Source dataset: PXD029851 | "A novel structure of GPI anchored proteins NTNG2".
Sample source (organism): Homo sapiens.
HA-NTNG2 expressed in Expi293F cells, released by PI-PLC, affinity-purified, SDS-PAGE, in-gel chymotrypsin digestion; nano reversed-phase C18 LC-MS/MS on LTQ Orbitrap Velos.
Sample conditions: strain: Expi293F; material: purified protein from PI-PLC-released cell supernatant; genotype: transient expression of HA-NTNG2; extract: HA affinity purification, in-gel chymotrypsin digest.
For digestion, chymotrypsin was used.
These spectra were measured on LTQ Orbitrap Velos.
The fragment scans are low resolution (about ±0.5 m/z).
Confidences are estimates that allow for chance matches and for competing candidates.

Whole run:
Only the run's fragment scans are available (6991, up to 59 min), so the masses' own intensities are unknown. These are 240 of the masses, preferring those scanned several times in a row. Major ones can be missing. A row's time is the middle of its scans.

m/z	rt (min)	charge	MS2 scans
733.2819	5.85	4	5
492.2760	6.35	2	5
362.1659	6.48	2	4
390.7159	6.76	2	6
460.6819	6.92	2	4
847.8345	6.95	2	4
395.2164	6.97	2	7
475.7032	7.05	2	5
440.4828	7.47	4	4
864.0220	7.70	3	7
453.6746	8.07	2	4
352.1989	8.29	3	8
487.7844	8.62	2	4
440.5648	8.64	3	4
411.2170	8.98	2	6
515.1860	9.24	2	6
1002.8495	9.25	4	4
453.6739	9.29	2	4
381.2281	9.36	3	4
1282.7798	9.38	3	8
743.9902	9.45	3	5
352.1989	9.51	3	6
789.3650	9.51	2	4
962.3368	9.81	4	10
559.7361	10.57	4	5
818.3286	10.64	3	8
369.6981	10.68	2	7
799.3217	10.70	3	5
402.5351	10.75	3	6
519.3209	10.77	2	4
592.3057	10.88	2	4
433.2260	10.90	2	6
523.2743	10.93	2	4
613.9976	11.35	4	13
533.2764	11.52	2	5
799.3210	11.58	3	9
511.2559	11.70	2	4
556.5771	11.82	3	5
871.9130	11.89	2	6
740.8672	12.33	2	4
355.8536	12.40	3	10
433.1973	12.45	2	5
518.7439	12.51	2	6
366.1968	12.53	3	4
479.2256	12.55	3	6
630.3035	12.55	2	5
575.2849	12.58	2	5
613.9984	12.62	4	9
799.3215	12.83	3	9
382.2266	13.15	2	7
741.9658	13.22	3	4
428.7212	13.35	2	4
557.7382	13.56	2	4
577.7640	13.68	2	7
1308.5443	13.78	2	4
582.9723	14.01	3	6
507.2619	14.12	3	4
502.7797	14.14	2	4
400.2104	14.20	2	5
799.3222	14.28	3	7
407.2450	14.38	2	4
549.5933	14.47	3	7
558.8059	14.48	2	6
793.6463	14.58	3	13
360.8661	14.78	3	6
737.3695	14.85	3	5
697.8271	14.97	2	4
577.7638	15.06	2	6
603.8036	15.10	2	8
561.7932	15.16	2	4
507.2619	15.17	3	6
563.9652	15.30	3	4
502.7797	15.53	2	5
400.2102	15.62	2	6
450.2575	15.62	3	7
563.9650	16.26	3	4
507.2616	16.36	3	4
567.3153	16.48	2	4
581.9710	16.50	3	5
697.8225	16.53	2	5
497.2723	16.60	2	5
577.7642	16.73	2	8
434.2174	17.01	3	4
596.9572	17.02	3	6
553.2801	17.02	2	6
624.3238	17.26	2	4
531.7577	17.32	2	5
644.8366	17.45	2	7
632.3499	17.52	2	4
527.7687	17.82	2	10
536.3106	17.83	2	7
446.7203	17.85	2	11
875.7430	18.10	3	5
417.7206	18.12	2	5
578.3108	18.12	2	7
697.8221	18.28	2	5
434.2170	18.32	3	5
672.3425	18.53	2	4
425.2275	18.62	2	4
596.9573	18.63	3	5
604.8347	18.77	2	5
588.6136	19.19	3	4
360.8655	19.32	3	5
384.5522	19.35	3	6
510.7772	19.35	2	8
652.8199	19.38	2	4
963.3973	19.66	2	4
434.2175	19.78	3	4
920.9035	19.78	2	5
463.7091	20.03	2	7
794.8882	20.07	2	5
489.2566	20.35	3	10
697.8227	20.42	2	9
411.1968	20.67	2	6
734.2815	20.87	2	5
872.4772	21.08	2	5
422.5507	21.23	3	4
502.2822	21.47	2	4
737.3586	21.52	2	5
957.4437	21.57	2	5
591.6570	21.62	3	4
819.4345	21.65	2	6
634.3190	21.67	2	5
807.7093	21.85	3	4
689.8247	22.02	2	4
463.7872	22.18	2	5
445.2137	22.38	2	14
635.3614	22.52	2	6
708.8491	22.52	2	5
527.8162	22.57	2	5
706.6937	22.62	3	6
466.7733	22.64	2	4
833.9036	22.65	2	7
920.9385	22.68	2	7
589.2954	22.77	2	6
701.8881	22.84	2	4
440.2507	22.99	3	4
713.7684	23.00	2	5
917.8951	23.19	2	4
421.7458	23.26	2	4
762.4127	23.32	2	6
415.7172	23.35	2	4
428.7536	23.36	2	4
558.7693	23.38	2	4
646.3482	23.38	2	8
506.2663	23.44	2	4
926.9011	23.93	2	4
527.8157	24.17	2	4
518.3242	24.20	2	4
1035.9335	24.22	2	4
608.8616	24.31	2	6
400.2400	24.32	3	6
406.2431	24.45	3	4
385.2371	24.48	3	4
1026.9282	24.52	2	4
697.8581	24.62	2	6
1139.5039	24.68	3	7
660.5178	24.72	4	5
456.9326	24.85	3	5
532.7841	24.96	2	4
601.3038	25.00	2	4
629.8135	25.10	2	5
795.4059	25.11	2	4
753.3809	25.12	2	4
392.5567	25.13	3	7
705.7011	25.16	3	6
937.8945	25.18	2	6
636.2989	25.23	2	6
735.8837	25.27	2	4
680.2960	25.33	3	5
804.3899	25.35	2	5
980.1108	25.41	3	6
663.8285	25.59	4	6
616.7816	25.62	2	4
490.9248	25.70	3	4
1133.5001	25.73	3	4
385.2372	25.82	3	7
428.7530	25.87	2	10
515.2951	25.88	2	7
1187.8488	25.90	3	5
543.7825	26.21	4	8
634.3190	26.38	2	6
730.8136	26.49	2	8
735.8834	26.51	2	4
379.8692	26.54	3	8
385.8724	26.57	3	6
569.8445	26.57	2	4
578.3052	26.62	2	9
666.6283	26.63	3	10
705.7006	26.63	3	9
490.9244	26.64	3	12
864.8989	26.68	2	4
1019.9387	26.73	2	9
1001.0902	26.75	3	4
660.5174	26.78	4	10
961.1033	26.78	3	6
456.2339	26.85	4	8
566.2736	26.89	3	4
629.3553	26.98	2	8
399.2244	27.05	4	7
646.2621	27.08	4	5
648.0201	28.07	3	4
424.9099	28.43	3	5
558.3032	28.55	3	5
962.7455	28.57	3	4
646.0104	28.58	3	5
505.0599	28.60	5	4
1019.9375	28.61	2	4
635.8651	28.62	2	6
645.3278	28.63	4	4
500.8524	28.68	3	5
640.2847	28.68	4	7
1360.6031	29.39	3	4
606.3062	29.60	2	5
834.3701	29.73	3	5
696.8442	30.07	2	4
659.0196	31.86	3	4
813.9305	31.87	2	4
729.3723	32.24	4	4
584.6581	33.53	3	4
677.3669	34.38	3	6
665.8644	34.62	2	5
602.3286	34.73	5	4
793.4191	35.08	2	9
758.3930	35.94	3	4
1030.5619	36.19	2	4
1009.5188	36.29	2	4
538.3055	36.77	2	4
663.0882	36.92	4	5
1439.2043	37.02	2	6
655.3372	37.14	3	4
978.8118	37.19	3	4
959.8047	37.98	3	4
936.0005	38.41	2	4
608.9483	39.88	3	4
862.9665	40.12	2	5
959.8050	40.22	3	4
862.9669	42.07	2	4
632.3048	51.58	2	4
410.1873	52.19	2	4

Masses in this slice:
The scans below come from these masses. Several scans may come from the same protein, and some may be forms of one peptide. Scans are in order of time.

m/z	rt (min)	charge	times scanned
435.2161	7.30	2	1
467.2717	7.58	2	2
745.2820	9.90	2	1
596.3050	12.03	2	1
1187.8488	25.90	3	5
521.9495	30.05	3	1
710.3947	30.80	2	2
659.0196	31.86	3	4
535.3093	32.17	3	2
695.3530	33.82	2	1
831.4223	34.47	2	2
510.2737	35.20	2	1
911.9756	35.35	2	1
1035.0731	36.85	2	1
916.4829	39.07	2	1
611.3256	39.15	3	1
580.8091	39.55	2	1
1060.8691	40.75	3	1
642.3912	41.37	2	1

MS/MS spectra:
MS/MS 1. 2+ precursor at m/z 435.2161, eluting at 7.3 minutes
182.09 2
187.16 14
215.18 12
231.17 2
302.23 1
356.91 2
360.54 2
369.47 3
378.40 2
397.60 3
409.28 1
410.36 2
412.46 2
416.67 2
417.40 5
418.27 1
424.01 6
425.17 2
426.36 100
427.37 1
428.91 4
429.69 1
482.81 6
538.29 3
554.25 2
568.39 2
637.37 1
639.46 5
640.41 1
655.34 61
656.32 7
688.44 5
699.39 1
Annotated peaks:
| m/z | ion |
|---|---|
| 655.34 | y5 |
| 215.18 | b2 |
| 688.44 | b6 |
| 187.16 | a2 |
| 426.36 | p-H2O²⁺ |
| 656.32 | y5 13C |
Shortlist:
1) TLTKDEY [0.99]

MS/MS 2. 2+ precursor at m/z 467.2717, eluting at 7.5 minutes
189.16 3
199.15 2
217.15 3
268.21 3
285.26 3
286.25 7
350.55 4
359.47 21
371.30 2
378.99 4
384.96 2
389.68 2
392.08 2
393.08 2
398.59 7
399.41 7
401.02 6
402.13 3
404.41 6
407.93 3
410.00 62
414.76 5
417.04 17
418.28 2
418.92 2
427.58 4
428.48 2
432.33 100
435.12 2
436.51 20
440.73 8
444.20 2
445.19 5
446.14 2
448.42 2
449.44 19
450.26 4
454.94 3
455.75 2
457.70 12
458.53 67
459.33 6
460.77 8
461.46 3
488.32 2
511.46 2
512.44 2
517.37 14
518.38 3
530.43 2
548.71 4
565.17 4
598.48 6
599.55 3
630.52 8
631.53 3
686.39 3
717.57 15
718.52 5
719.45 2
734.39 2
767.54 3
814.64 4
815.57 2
Annotated peaks:
| m/z | ion |
|---|---|
| 404.41 | y3 |
| 517.37 | y4 |
| 630.52 | y5 |
| 717.57 | y6 |
| 359.47 | y6²⁺ |
| 410.00 | y7²⁺ |
| 217.15 | b2 |
| 417.04 | b4 |
| 686.39 | b6 |
| 814.64 | b7 |
| 199.15 | b2-H2O |
| 286.25 | b3-H2O |
| 189.16 | a2 |
| 458.53 | p-H2O²⁺ |
| 518.38 | y4 13C |
| 631.53 | y5 13C |
| 718.52 | y6 13C |
| 815.57 | b7 13C |
Shortlist:
1) DTSLIRKT [0.70]
2) DTSLRLKT [0.25]

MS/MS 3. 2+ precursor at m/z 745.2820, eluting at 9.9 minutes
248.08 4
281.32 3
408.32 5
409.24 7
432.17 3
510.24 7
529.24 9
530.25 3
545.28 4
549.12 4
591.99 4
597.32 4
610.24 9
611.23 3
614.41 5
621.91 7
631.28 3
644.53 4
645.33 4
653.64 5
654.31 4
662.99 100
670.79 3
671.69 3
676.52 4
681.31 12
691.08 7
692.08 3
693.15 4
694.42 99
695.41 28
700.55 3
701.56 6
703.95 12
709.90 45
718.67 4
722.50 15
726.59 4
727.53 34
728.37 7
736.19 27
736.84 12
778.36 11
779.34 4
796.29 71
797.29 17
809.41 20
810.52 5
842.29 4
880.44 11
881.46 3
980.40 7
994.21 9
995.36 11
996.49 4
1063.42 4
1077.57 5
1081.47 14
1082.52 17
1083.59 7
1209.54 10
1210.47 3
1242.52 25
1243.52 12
Annotated peaks:
| m/z | ion |
|---|---|
| 281.32 | y2 |
| 409.24 | y3 |
| 510.24 | y4 |
| 597.32 | y5 |
| 694.42 | y6 |
| 809.41 | y7 |
| 880.44 | y8 |
| 995.36 | y9 |
| 1082.52 | y10 |
| 1242.52 | y11 |
| 621.91 | y11²⁺ |
| 248.08 | b2 |
| 610.24 | b5 |
| 681.31 | b6 |
| 796.29 | b7 |
| 980.40 | b9 |
| 1081.47 | b10 |
| 1209.54 | b11 |
| 662.99 | b12²⁺ |
| 778.36 | b7-H2O |
| 1063.42 | b10-H2O |
| 736.19 | p-H2O²⁺ |
| 611.23 | b5 13C |
| 695.41 | y6 13C |
| 779.34 | b7-H2O 13C |
| 797.29 | b7 13C |
| 810.52 | y7 13C |
| 881.46 | y8 13C |
| 996.49 | y9 13C |
| 1083.59 | y10 13C |
| 1210.47 | b11 13C |
| 1243.52 | y11 13C |
Shortlist:
1) SC[Carbamidomethyl]C[Carbamidomethyl]SDADPSTKDF [0.99]

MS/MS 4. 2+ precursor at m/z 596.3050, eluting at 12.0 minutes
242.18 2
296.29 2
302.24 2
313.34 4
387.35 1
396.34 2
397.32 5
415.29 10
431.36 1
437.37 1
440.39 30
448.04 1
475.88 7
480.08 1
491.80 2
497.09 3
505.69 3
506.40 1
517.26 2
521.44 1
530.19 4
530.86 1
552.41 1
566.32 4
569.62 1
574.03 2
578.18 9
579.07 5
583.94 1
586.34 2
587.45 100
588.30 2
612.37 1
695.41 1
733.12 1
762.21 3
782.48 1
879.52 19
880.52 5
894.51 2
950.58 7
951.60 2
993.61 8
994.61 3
Annotated peaks:
| m/z | ion |
|---|---|
| 566.32 | y4 |
| 879.52 | y7 |
| 440.39 | y7²⁺ |
| 950.58 | y8 |
| 475.88 | y8²⁺ |
| 242.18 | b2 |
| 313.34 | b3 |
| 993.61 | b9-NH3 |
| 587.45 | p-H2O²⁺ |
| 880.52 | y7 13C |
| 951.60 | y8 13C |
| 994.61 | b9-NH3 13C |
Shortlist:
1) QLAPSEERVY [0.99]

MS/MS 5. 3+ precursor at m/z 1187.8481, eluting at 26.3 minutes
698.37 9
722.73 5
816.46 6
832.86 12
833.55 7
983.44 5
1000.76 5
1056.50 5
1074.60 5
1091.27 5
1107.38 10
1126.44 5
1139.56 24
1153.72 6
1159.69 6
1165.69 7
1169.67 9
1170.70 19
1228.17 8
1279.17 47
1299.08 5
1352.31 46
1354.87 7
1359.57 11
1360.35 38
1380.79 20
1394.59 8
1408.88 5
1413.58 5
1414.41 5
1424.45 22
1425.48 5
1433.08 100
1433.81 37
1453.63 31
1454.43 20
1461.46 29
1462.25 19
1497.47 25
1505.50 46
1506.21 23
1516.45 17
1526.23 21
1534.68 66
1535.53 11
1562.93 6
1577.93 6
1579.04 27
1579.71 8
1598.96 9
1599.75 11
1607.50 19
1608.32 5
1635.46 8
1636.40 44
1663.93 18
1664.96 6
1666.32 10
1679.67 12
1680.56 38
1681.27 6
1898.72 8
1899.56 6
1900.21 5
Annotated peaks:
| m/z | ion |
|---|---|
| 1394.59 | y25²⁺ |
| 832.86 | b15²⁺ |
| 1074.60 | b19²⁺ |
| 1505.50 | b28²⁺ |
| 1056.50 | y19-H2O²⁺ |
Shortlist:
1) HATVCVYDNSKLTCECEHNTTGPDCGKCKKNY [0.50]

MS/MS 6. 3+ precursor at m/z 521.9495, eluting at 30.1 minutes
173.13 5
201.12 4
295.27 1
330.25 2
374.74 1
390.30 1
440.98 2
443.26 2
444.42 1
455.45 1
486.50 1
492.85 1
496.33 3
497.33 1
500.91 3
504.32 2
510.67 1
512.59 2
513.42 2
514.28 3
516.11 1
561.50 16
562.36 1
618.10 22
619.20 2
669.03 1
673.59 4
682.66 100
Annotated peaks:
| m/z | ion |
|---|---|
| 440.98 | y7²⁺ |
| 561.50 | y10²⁺ |
| 618.10 | y11²⁺ |
| 682.66 | y12²⁺ |
| 201.12 | b2 |
| 330.25 | b3 |
| 443.26 | b4 |
| 514.28 | b5 |
| 673.59 | y12-H2O²⁺ |
| 496.33 | b5-H2O |
| 173.13 | a2 |
Shortlist:
1) SLELAGLDEIGKRY [0.85]

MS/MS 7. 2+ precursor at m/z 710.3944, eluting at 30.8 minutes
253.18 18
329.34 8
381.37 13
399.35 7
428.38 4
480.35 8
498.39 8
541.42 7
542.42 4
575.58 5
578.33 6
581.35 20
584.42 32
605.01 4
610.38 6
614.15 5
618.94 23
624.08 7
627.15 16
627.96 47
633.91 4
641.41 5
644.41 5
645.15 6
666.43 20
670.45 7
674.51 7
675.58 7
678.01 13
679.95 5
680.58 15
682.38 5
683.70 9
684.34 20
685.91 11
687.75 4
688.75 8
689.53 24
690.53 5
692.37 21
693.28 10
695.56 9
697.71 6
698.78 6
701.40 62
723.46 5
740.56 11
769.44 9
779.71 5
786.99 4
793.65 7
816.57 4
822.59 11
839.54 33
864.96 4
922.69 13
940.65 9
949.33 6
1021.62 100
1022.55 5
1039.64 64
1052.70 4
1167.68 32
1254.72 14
Annotated peaks:
| m/z | ion |
|---|---|
| 253.18 | y2 |
| 381.37 | y3 |
| 581.35 | y5 |
| 680.58 | y6 |
| 793.65 | y7 |
| 1021.62 | y9 |
| 399.35 | b5 |
| 498.39 | b6 |
| 740.56 | b8 |
| 839.54 | b9 |
| 940.65 | b10 |
| 1039.64 | b11 |
| 1167.68 | b12 |
| 584.42 | b12²⁺ |
| 1254.72 | b13 |
| 627.96 | b13²⁺ |
| 610.38 | b7-NH3 |
| 723.46 | b8-NH3 |
| 922.69 | y8 or b10-H2O |
| 701.40 | p-H2O²⁺ |
Shortlist:
1) GGNAVVELVTVKSF [0.99]

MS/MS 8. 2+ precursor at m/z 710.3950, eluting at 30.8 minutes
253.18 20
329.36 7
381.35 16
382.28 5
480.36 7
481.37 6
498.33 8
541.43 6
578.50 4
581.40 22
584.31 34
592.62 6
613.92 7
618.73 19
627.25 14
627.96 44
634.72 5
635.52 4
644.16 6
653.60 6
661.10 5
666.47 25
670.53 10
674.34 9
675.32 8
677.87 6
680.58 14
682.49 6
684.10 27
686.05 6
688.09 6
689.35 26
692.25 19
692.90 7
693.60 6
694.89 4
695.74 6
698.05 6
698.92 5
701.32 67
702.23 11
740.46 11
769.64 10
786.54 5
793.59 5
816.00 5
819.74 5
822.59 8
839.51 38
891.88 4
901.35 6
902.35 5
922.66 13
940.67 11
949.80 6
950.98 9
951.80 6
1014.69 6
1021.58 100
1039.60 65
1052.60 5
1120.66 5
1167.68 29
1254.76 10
The same precursor as scan 7 and at about the same time. Recurring here: scan 7's b13, b13²⁺, y2, y3, y5, y6, y7 and y9.
Annotated peaks:
| m/z | ion |
|---|---|
| 253.18 | y2 |
| 381.35 | y3 |
| 581.40 | y5 |
| 680.58 | y6 |
| 793.59 | y7 |
| 922.66 | y8 |
| 1021.58 | y9 |
| 1120.66 | y10 |
| 653.60 | y12²⁺ |
| 498.33 | b6 |
| 627.25 | b7 |
| 740.46 | b8 |
| 839.51 | b9 |
| 940.67 | b10 |
| 1039.60 | b11 |
| 1167.68 | b12 |
| 584.31 | b12²⁺ |
| 1254.76 | b13 |
| 627.96 | b13²⁺ |
| 701.32 | p-H2O²⁺ |
Shortlist:
1) GGNAVVELVTVKSF [0.99]

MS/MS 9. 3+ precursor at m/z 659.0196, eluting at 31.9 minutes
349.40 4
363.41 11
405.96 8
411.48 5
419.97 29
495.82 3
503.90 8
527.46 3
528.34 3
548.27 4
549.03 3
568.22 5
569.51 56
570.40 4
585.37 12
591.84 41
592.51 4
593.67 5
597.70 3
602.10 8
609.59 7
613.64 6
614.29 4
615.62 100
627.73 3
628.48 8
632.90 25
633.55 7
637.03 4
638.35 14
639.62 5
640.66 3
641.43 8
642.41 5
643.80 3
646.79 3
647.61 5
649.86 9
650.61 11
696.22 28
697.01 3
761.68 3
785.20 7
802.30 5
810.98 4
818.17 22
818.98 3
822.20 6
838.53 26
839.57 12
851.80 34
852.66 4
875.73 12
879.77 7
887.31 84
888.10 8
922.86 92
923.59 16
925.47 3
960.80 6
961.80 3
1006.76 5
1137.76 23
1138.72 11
Annotated peaks:
| m/z | ion |
|---|---|
| 585.37 | y6 |
| 1137.76 | y11 |
| 569.51 | y11²⁺ |
| 628.48 | b5 |
| 363.41 | b6²⁺ |
| 838.53 | b7 |
| 419.97 | b7²⁺ |
| 639.62 | b11²⁺ |
| 696.22 | b12²⁺ |
| 851.80 | b15²⁺ |
| 887.31 | b16²⁺ |
| 591.84 | b16³⁺ |
| 922.86 | b17²⁺ |
| 615.62 | b17³⁺ |
| 839.57 | b7 13C |
| 1138.72 | y11 13C |
Shortlist:
1) RNGNWPIPGERIPDVAAL [0.99]

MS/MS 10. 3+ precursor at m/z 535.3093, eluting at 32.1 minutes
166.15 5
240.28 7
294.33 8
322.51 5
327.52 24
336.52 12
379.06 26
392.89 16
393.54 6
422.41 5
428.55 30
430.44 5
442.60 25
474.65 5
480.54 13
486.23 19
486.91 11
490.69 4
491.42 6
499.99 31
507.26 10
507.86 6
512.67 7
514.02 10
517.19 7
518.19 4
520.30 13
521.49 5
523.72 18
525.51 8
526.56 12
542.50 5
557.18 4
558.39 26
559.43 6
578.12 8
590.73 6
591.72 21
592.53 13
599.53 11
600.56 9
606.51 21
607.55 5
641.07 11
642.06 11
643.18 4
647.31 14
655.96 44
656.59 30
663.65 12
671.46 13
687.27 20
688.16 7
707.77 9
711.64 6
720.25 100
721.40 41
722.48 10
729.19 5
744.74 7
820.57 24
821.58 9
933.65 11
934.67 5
Annotated peaks:
| m/z | ion |
|---|---|
| 166.15 | y1 |
| 294.33 | y2 |
| 422.41 | y3 |
| 606.51 | y5 |
| 820.57 | y7 |
| 933.65 | y8 |
| 558.39 | b5 |
| 671.46 | b6 |
| 336.52 | b6²⁺ |
| 392.89 | b7²⁺ |
| 442.60 | b8²⁺ |
| 499.99 | b9²⁺ |
| 655.96 | b12²⁺ |
| 720.25 | b13²⁺ |
| 480.54 | b13³⁺ |
| 526.56 | b10-H2O²⁺ |
| 559.43 | b5 13C |
| 607.55 | y5 13C |
| 821.58 | y7 13C |
| 934.67 | y8 13C |
Shortlist:
1) RDASKILVDALQKF [0.99]

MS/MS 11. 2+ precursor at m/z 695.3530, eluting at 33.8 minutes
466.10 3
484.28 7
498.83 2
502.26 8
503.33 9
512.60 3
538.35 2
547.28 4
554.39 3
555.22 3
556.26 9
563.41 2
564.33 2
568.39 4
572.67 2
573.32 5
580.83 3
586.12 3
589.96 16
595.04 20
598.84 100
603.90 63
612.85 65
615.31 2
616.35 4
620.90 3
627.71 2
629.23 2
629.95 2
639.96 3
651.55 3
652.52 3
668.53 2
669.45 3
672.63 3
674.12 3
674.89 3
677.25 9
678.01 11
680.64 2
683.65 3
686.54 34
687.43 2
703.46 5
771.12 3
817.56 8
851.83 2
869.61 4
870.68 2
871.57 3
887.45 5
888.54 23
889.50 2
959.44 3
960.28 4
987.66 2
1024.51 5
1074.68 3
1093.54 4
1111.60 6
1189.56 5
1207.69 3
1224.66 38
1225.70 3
Annotated peaks:
| m/z | ion |
|---|---|
| 503.33 | y4 |
| 616.35 | y5 |
| 703.46 | y6 |
| 817.56 | y7 |
| 888.54 | y8 |
| 1074.68 | y10 |
| 1189.56 | y11 |
| 502.26 | b5 |
| 573.32 | b6 |
| 887.45 | b9 |
| 1024.51 | b10 |
| 1111.60 | b11 |
| 1224.66 | b12 |
| 612.85 | b12²⁺ |
| 871.57 | y8-NH3 |
| 484.28 | b5-H2O |
| 555.22 | b6-H2O |
| 669.45 | b7-H2O |
| 1093.54 | b11-H2O |
| 1207.69 | b12-NH3 |
| 556.26 | b11²⁺ or b6-NH3 |
| 686.54 | p-H2O²⁺ |
| 889.50 | y8 13C |
| 1225.70 | b12 13C |
Shortlist:
1) SLDSVANSIHSLF [0.99]

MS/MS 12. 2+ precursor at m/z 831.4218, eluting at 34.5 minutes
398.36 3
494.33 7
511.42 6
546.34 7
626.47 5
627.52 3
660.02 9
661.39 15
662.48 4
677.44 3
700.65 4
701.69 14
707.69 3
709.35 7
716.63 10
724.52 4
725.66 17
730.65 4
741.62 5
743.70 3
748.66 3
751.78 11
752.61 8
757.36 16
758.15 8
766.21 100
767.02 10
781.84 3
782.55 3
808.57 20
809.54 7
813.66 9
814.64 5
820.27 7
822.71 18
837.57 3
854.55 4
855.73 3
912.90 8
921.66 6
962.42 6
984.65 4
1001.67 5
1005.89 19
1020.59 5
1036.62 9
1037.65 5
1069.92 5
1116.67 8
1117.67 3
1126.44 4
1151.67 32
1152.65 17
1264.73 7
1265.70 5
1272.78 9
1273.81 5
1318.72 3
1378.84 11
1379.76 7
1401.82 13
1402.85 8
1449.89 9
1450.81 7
Annotated peaks:
| m/z | ion |
|---|---|
| 546.34 | y4 |
| 661.39 | y5 |
| 808.57 | y6 |
| 921.66 | y7 |
| 1036.62 | y8 |
| 1151.67 | y9 |
| 1264.73 | y10 |
| 1378.84 | y11 |
| 1449.89 | y12 |
| 725.66 | y12²⁺ |
| 398.36 | b4 |
| 511.42 | b5 |
| 626.47 | b6 |
| 741.62 | b7 |
| 854.55 | b8 |
| 1001.67 | b9 |
| 1116.67 | b10 |
| 1272.78 | b11 |
| 1401.82 | b12 |
| 701.69 | b12²⁺ |
| 766.21 | b13²⁺ |
| 716.63 | y12-H2O²⁺ |
| 494.33 | b5-NH3 |
| 724.52 | b7-NH3 |
| 837.57 | b8-NH3 |
| 984.65 | b9-NH3 |
| 822.71 | p-H2O²⁺ |
| 662.48 | y5 13C |
| 809.54 | y6 13C |
| 1037.65 | y8 13C |
| 1117.67 | b10 13C |
| 1152.65 | y9 13C |
| 1265.70 | y10 13C |
| 1273.81 | b11 13C |
| 1379.76 | y11 13C |
| 1402.85 | b12 13C |
| 1450.81 | y12 13C |
Shortlist:
1) VLANIDDLFDREEL [0.99]

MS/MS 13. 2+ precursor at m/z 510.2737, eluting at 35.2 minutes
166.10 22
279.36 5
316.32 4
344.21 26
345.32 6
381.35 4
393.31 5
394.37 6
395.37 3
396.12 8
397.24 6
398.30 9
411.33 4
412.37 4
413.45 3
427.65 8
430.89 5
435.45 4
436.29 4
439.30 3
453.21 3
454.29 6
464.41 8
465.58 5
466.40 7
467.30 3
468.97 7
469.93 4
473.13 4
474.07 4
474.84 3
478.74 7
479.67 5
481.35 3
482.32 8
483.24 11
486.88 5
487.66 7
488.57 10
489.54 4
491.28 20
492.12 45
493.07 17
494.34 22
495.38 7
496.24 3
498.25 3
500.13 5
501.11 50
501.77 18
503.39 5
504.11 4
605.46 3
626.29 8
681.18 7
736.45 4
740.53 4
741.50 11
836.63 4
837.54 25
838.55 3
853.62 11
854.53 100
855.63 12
Relative to scan 12, this peptide measures about 642.30 Da lighter. Recurring here: scan 12's b4, b7 and b8. Shifted by that mass: scan 12's y6 to 166.10 (y1 here), y7 to 279.36 (y2 here), y8 to 394.37 (y3 here), y11 to 736.45 (y6 here).
Annotated peaks:
| m/z | ion |
|---|---|
| 166.10 | y1 |
| 279.36 | y2 |
| 394.37 | y3 |
| 736.45 | y6 |
| 398.30 | b4 |
| 741.50 | b7 |
| 854.53 | b8 |
| 491.28 | y4-H2O |
| 381.35 | b4-NH3 |
| 494.34 | b5-NH3 |
| 837.54 | b8-NH3 |
| 501.11 | p-H2O²⁺ |
| 495.38 | b5-NH3 13C |
| 838.55 | b8-NH3 13C |
| 855.63 | b8 13C |
Shortlist:
1) VLANIDDLF [0.99]

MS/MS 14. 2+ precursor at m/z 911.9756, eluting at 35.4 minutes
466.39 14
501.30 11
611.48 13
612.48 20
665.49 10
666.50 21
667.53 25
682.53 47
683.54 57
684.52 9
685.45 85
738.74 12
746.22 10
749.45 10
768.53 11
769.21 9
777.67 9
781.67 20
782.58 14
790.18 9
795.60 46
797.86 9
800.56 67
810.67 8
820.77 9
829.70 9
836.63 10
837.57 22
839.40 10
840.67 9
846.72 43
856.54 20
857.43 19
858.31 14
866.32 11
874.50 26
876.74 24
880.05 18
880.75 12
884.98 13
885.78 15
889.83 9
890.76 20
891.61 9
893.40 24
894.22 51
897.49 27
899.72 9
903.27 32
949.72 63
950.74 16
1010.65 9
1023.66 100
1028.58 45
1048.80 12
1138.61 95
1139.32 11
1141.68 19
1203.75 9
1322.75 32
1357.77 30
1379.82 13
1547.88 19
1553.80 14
Annotated peaks:
| m/z | ion |
|---|---|
| 501.30 | y6 |
| 685.45 | y8 |
| 800.56 | y9 |
| 1028.58 | y11 |
| 1141.68 | y12 |
| 1357.77 | y14 |
| 1553.80 | y16 |
| 466.39 | b5 |
| 682.53 | b7 |
| 795.60 | b8 |
| 1023.66 | b10 |
| 1138.61 | b11 |
| 1322.75 | b13 |
| 1379.82 | b14 |
| 1547.88 | b16 |
| 897.49 | y10-H2O |
| 903.27 | p-H2O²⁺ |
Shortlist:
1) IGVPVSELLDDPSGPAGSL [0.99]

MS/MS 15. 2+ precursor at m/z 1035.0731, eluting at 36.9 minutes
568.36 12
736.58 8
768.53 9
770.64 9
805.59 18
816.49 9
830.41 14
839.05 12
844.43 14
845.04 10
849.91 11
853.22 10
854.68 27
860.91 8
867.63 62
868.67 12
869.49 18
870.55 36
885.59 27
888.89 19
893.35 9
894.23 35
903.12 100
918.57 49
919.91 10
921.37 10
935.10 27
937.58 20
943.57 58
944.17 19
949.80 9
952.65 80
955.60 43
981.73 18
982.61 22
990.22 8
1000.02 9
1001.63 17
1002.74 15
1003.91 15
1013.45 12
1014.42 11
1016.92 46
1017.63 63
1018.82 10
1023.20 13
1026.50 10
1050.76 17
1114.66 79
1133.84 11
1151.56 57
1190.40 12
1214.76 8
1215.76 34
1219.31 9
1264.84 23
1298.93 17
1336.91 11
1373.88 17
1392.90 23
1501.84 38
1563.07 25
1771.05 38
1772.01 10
Annotated peaks:
| m/z | ion |
|---|---|
| 805.59 | y8 |
| 918.57 | y9 |
| 1017.63 | y10 |
| 1114.66 | y11 |
| 1215.76 | y12 |
| 1373.88 | y14 |
| 1501.84 | y15 |
| 1771.05 | y18 |
| 568.36 | b6 |
| 854.68 | b9 |
| 955.60 | b10 |
| 1264.84 | b13 |
| 1392.90 | b14 |
| 1563.07 | b16 |
| 736.58 | b8-NH3 |
| 937.58 | b10-H2O |
| 1018.82 | y10 13C |
| 1772.01 | y18 13C |
Shortlist:
1) QAVGLVQGTTPVLQGLNGAVF [0.99]

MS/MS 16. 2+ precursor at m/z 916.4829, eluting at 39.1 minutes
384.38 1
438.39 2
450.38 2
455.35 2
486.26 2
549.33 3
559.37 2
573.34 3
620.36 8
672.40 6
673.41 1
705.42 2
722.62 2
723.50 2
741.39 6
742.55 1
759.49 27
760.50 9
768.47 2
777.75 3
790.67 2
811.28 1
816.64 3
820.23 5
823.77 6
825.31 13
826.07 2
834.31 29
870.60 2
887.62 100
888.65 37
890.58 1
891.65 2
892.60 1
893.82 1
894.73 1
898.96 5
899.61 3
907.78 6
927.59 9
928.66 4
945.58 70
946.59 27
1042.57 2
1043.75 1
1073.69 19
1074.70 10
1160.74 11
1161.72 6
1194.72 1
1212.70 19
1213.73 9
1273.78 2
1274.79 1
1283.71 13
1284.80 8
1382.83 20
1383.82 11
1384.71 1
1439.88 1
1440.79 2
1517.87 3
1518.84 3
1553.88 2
Annotated peaks:
| m/z | ion |
|---|---|
| 549.33 | y5 |
| 620.36 | y6 |
| 790.67 | y8 |
| 887.62 | y9 |
| 1073.69 | y10 |
| 1160.74 | y11 |
| 1273.78 | y12 |
| 1517.87 | y14 |
| 823.77 | y15²⁺ |
| 559.37 | b5 |
| 672.40 | b6 |
| 759.49 | b7 |
| 945.58 | b8 |
| 1042.57 | b9 |
| 1212.70 | b11 |
| 1283.71 | b12 |
| 1382.83 | b13 |
| 1439.88 | b14 |
| 1553.88 | b15 |
| 834.31 | b16²⁺ |
| 741.39 | b7-H2O |
| 927.59 | b8-H2O |
| 1194.72 | b11-H2O |
| 907.78 | p-H2O²⁺ |
| 673.41 | b6 13C |
| 760.50 | b7 13C |
| 888.65 | y9 13C |
| 946.59 | b8 13C |
| 1043.75 | b9 13C |
| 1074.70 | y10 13C |
| 1161.72 | y11 13C |
| 1213.73 | b11 13C |
| 1274.79 | y12 13C |
| 1284.80 | b12 13C |
| 1383.82 | b13 13C |
| 1518.84 | y14 13C |
Shortlist:
1) SVKEDLSWPGLAVGNLF [0.99]

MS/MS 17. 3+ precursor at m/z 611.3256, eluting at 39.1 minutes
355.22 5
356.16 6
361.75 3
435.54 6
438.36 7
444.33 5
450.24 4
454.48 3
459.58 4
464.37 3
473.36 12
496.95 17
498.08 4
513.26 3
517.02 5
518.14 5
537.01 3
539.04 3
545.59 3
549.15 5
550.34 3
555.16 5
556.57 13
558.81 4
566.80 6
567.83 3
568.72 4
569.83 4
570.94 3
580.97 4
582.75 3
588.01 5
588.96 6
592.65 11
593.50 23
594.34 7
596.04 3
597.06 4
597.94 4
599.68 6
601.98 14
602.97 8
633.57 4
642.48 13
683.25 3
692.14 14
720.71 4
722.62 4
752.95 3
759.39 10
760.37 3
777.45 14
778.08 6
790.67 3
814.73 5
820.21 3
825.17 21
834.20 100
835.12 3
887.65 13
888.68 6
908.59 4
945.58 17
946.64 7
The same neutral mass as scan 16, in a different charge state and at about the same time. The peaks in common include scan 16's b7, b8, b16²⁺, y8 and y9.
Annotated peaks:
| m/z | ion |
|---|---|
| 450.24 | y4 |
| 790.67 | y8 |
| 887.65 | y9 |
| 444.33 | b4 |
| 759.39 | b7 |
| 945.58 | b8 |
| 473.36 | b8²⁺ |
| 642.48 | b12²⁺ |
| 692.14 | b13²⁺ |
| 777.45 | b15²⁺ |
| 834.20 | b16²⁺ |
| 825.17 | b16-H2O²⁺ |
| 760.37 | b7 13C |
| 888.68 | y9 13C |
| 946.64 | b8 13C |
Shortlist:
1) SVKEDLSWPGLAVGNLF [0.99]

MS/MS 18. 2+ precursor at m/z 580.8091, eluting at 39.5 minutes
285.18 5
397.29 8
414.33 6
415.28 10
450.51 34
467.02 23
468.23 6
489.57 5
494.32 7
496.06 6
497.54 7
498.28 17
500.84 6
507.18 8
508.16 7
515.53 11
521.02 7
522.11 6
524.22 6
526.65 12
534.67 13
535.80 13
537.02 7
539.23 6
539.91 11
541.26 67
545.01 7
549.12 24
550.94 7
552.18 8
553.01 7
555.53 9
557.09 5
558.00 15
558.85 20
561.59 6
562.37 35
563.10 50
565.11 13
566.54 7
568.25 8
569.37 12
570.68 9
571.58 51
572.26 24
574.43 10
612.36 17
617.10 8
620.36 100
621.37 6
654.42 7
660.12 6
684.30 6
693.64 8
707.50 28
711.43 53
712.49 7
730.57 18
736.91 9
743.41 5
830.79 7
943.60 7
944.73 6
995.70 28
Relative to scan 16, the neutral mass is about 671.35 Da lighter. Recurring here: scan 16's y5 and y6. Shifted by that mass: that scan's b11 to 541.26 (b5 here), b12 to 612.36 (b6 here), b13 to 711.43 (b7 here).
Annotated peaks:
| m/z | ion |
|---|---|
| 450.51 | y4 |
| 549.12 | y5 |
| 620.36 | y6 |
| 541.26 | b5 |
| 612.36 | b6 |
| 711.43 | b7 |
| 995.70 | b10 |
| 571.58 | p-H2O²⁺ |
| 621.37 | y6 13C |
| 712.49 | b7 13C |
Shortlist:
1) SWPGLAVGNLF [0.90]

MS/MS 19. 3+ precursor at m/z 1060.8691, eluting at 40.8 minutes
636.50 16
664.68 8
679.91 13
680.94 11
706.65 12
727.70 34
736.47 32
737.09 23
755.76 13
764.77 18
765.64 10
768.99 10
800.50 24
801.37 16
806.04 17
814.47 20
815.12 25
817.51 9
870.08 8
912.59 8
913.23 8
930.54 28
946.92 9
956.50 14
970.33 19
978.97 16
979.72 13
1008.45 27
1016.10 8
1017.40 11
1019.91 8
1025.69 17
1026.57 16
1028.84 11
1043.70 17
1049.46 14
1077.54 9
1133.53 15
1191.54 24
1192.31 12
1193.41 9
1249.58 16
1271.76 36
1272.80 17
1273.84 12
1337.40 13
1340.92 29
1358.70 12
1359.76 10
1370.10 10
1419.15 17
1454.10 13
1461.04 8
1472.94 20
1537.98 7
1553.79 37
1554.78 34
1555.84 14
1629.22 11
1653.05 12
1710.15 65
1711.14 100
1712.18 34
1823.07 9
Compared with scan 14, the neutral mass is about 1357.65 Da heavier. Shared peaks include that scan's y9, y11 and y16.
Annotated peaks:
| m/z | ion |
|---|---|
| 800.50 | y9 |
| 1028.84 | y11 |
| 1553.79 | y16 |
| 1653.05 | y17 |
| 1710.15 | y18 |
| 1823.07 | y19 |
| 1271.76 | b11 |
| 636.50 | b11²⁺ |
| 1358.70 | b12 |
| 679.91 | b12²⁺ |
| 736.47 | b13²⁺ |
| 814.47 | b15²⁺ |
| 912.59 | b17²⁺ |
| 1077.54 | b20²⁺ |
| 1191.54 | b22²⁺ |
| 1340.92 | b25²⁺ |
| 1472.94 | b29-H2O²⁺ |
| 1272.80 | b11 13C |
| 1359.76 | b12 13C |
| 1554.78 | y16 13C |
Shortlist:
1) DETYPDPVRVVSIGVPVSELLDDPSGPAGSL [0.90]

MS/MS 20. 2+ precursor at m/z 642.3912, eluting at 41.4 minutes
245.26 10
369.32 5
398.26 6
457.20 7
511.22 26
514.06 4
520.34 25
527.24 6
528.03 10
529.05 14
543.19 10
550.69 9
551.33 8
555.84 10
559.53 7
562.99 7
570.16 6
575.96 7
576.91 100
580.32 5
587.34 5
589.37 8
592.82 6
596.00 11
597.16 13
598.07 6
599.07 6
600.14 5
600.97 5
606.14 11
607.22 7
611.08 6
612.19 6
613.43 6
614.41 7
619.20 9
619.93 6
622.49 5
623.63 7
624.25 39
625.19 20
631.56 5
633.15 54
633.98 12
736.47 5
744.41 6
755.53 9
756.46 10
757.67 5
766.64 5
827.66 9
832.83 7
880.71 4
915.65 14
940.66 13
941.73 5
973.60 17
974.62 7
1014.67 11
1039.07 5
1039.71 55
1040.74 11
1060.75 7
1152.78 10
Annotated peaks:
| m/z | ion |
|---|---|
| 245.26 | y2 |
| 755.53 | y7 |
| 915.65 | y8 |
| 1014.67 | y9 |
| 369.32 | b4 |
| 827.66 | b8 |
| 940.66 | b9 |
| 1039.71 | b10 |
| 1152.78 | b11 |
| 511.22 | b5-H2O |
| 614.41 | a6 |
| 633.15 | p-H2O²⁺ |
| 941.73 | b9 13C |
| 1040.74 | b10 13C |
Shortlist:
1) AVVVC[Carbamidomethyl]IGQIVLL [0.99]

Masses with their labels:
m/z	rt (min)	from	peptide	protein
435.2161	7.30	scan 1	TLTKDEY	-
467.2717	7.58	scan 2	DTSLIRKT (uncertain)	ATP6AP2, if the peptide is right
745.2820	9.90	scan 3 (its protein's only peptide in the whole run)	SC[Carbamidomethyl]C[Carbamidomethyl]SDADPSTKDF	GLO1 (rests on one peptide)
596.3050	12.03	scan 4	QLAPSEERVY	ATP6AP2
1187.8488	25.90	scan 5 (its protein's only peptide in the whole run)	HATVCVYDNSKLTCECEHNTTGPDCGKCKKNY (only a guess)	NTNG1, if the peptide is right (rests on one peptide)
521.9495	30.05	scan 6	SLELAGLDEIGKRY	ATP6AP2
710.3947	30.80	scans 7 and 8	GGNAVVELVTVKSF	ATP6AP2
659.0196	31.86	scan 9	RNGNWPIPGERIPDVAAL	ATP6AP2
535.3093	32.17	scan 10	RDASKILVDALQKF	ATP6AP2
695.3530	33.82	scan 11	SLDSVANSIHSLF	ATP6AP2
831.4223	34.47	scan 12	VLANIDDLFDREEL	GYG1 (or a close relative)
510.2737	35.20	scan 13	VLANIDDLF	GYG1 (or a close relative)
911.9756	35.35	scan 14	IGVPVSELLDDPSGPAGSL	AARS1
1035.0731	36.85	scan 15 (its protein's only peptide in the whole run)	QAVGLVQGTTPVLQGLNGAVF	PHGDH (rests on one peptide)
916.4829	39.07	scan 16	SVKEDLSWPGLAVGNLF	ATP6AP2
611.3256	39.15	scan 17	SVKEDLSWPGLAVGNLF	ATP6AP2
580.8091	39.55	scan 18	SWPGLAVGNLF	ATP6AP2
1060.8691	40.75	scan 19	DETYPDPVRVVSIGVPVSELLDDPSGPAGSL	AARS1
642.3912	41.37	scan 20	AVVVC[Carbamidomethyl]IGQIVLL	WDR1

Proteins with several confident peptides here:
- Scans 4, 6, 7, 8, 9, 10, 11, 16, 17 and 18: 8 peptides of Renin receptor (ATP6AP2, O75787). These scans cover residues 31-48, 53-69, 105-117, 126-135, 213-226, 234-247 and 256-269 of its 350 residues. Scan 2 may belong here too.
- Scans 12 and 13: 2 peptides of Isoform GN-1 of Glycogenin-1 (GYG1, P46976-2). These scans cover residues 107-120 of its 333 residues. Each could also come from a close relative.
- Scans 14 and 19: 2 peptides of Alanine--tRNA ligase, cytoplasmic (AARS1, P49588). These scans cover residues 687-717 of its 968 residues.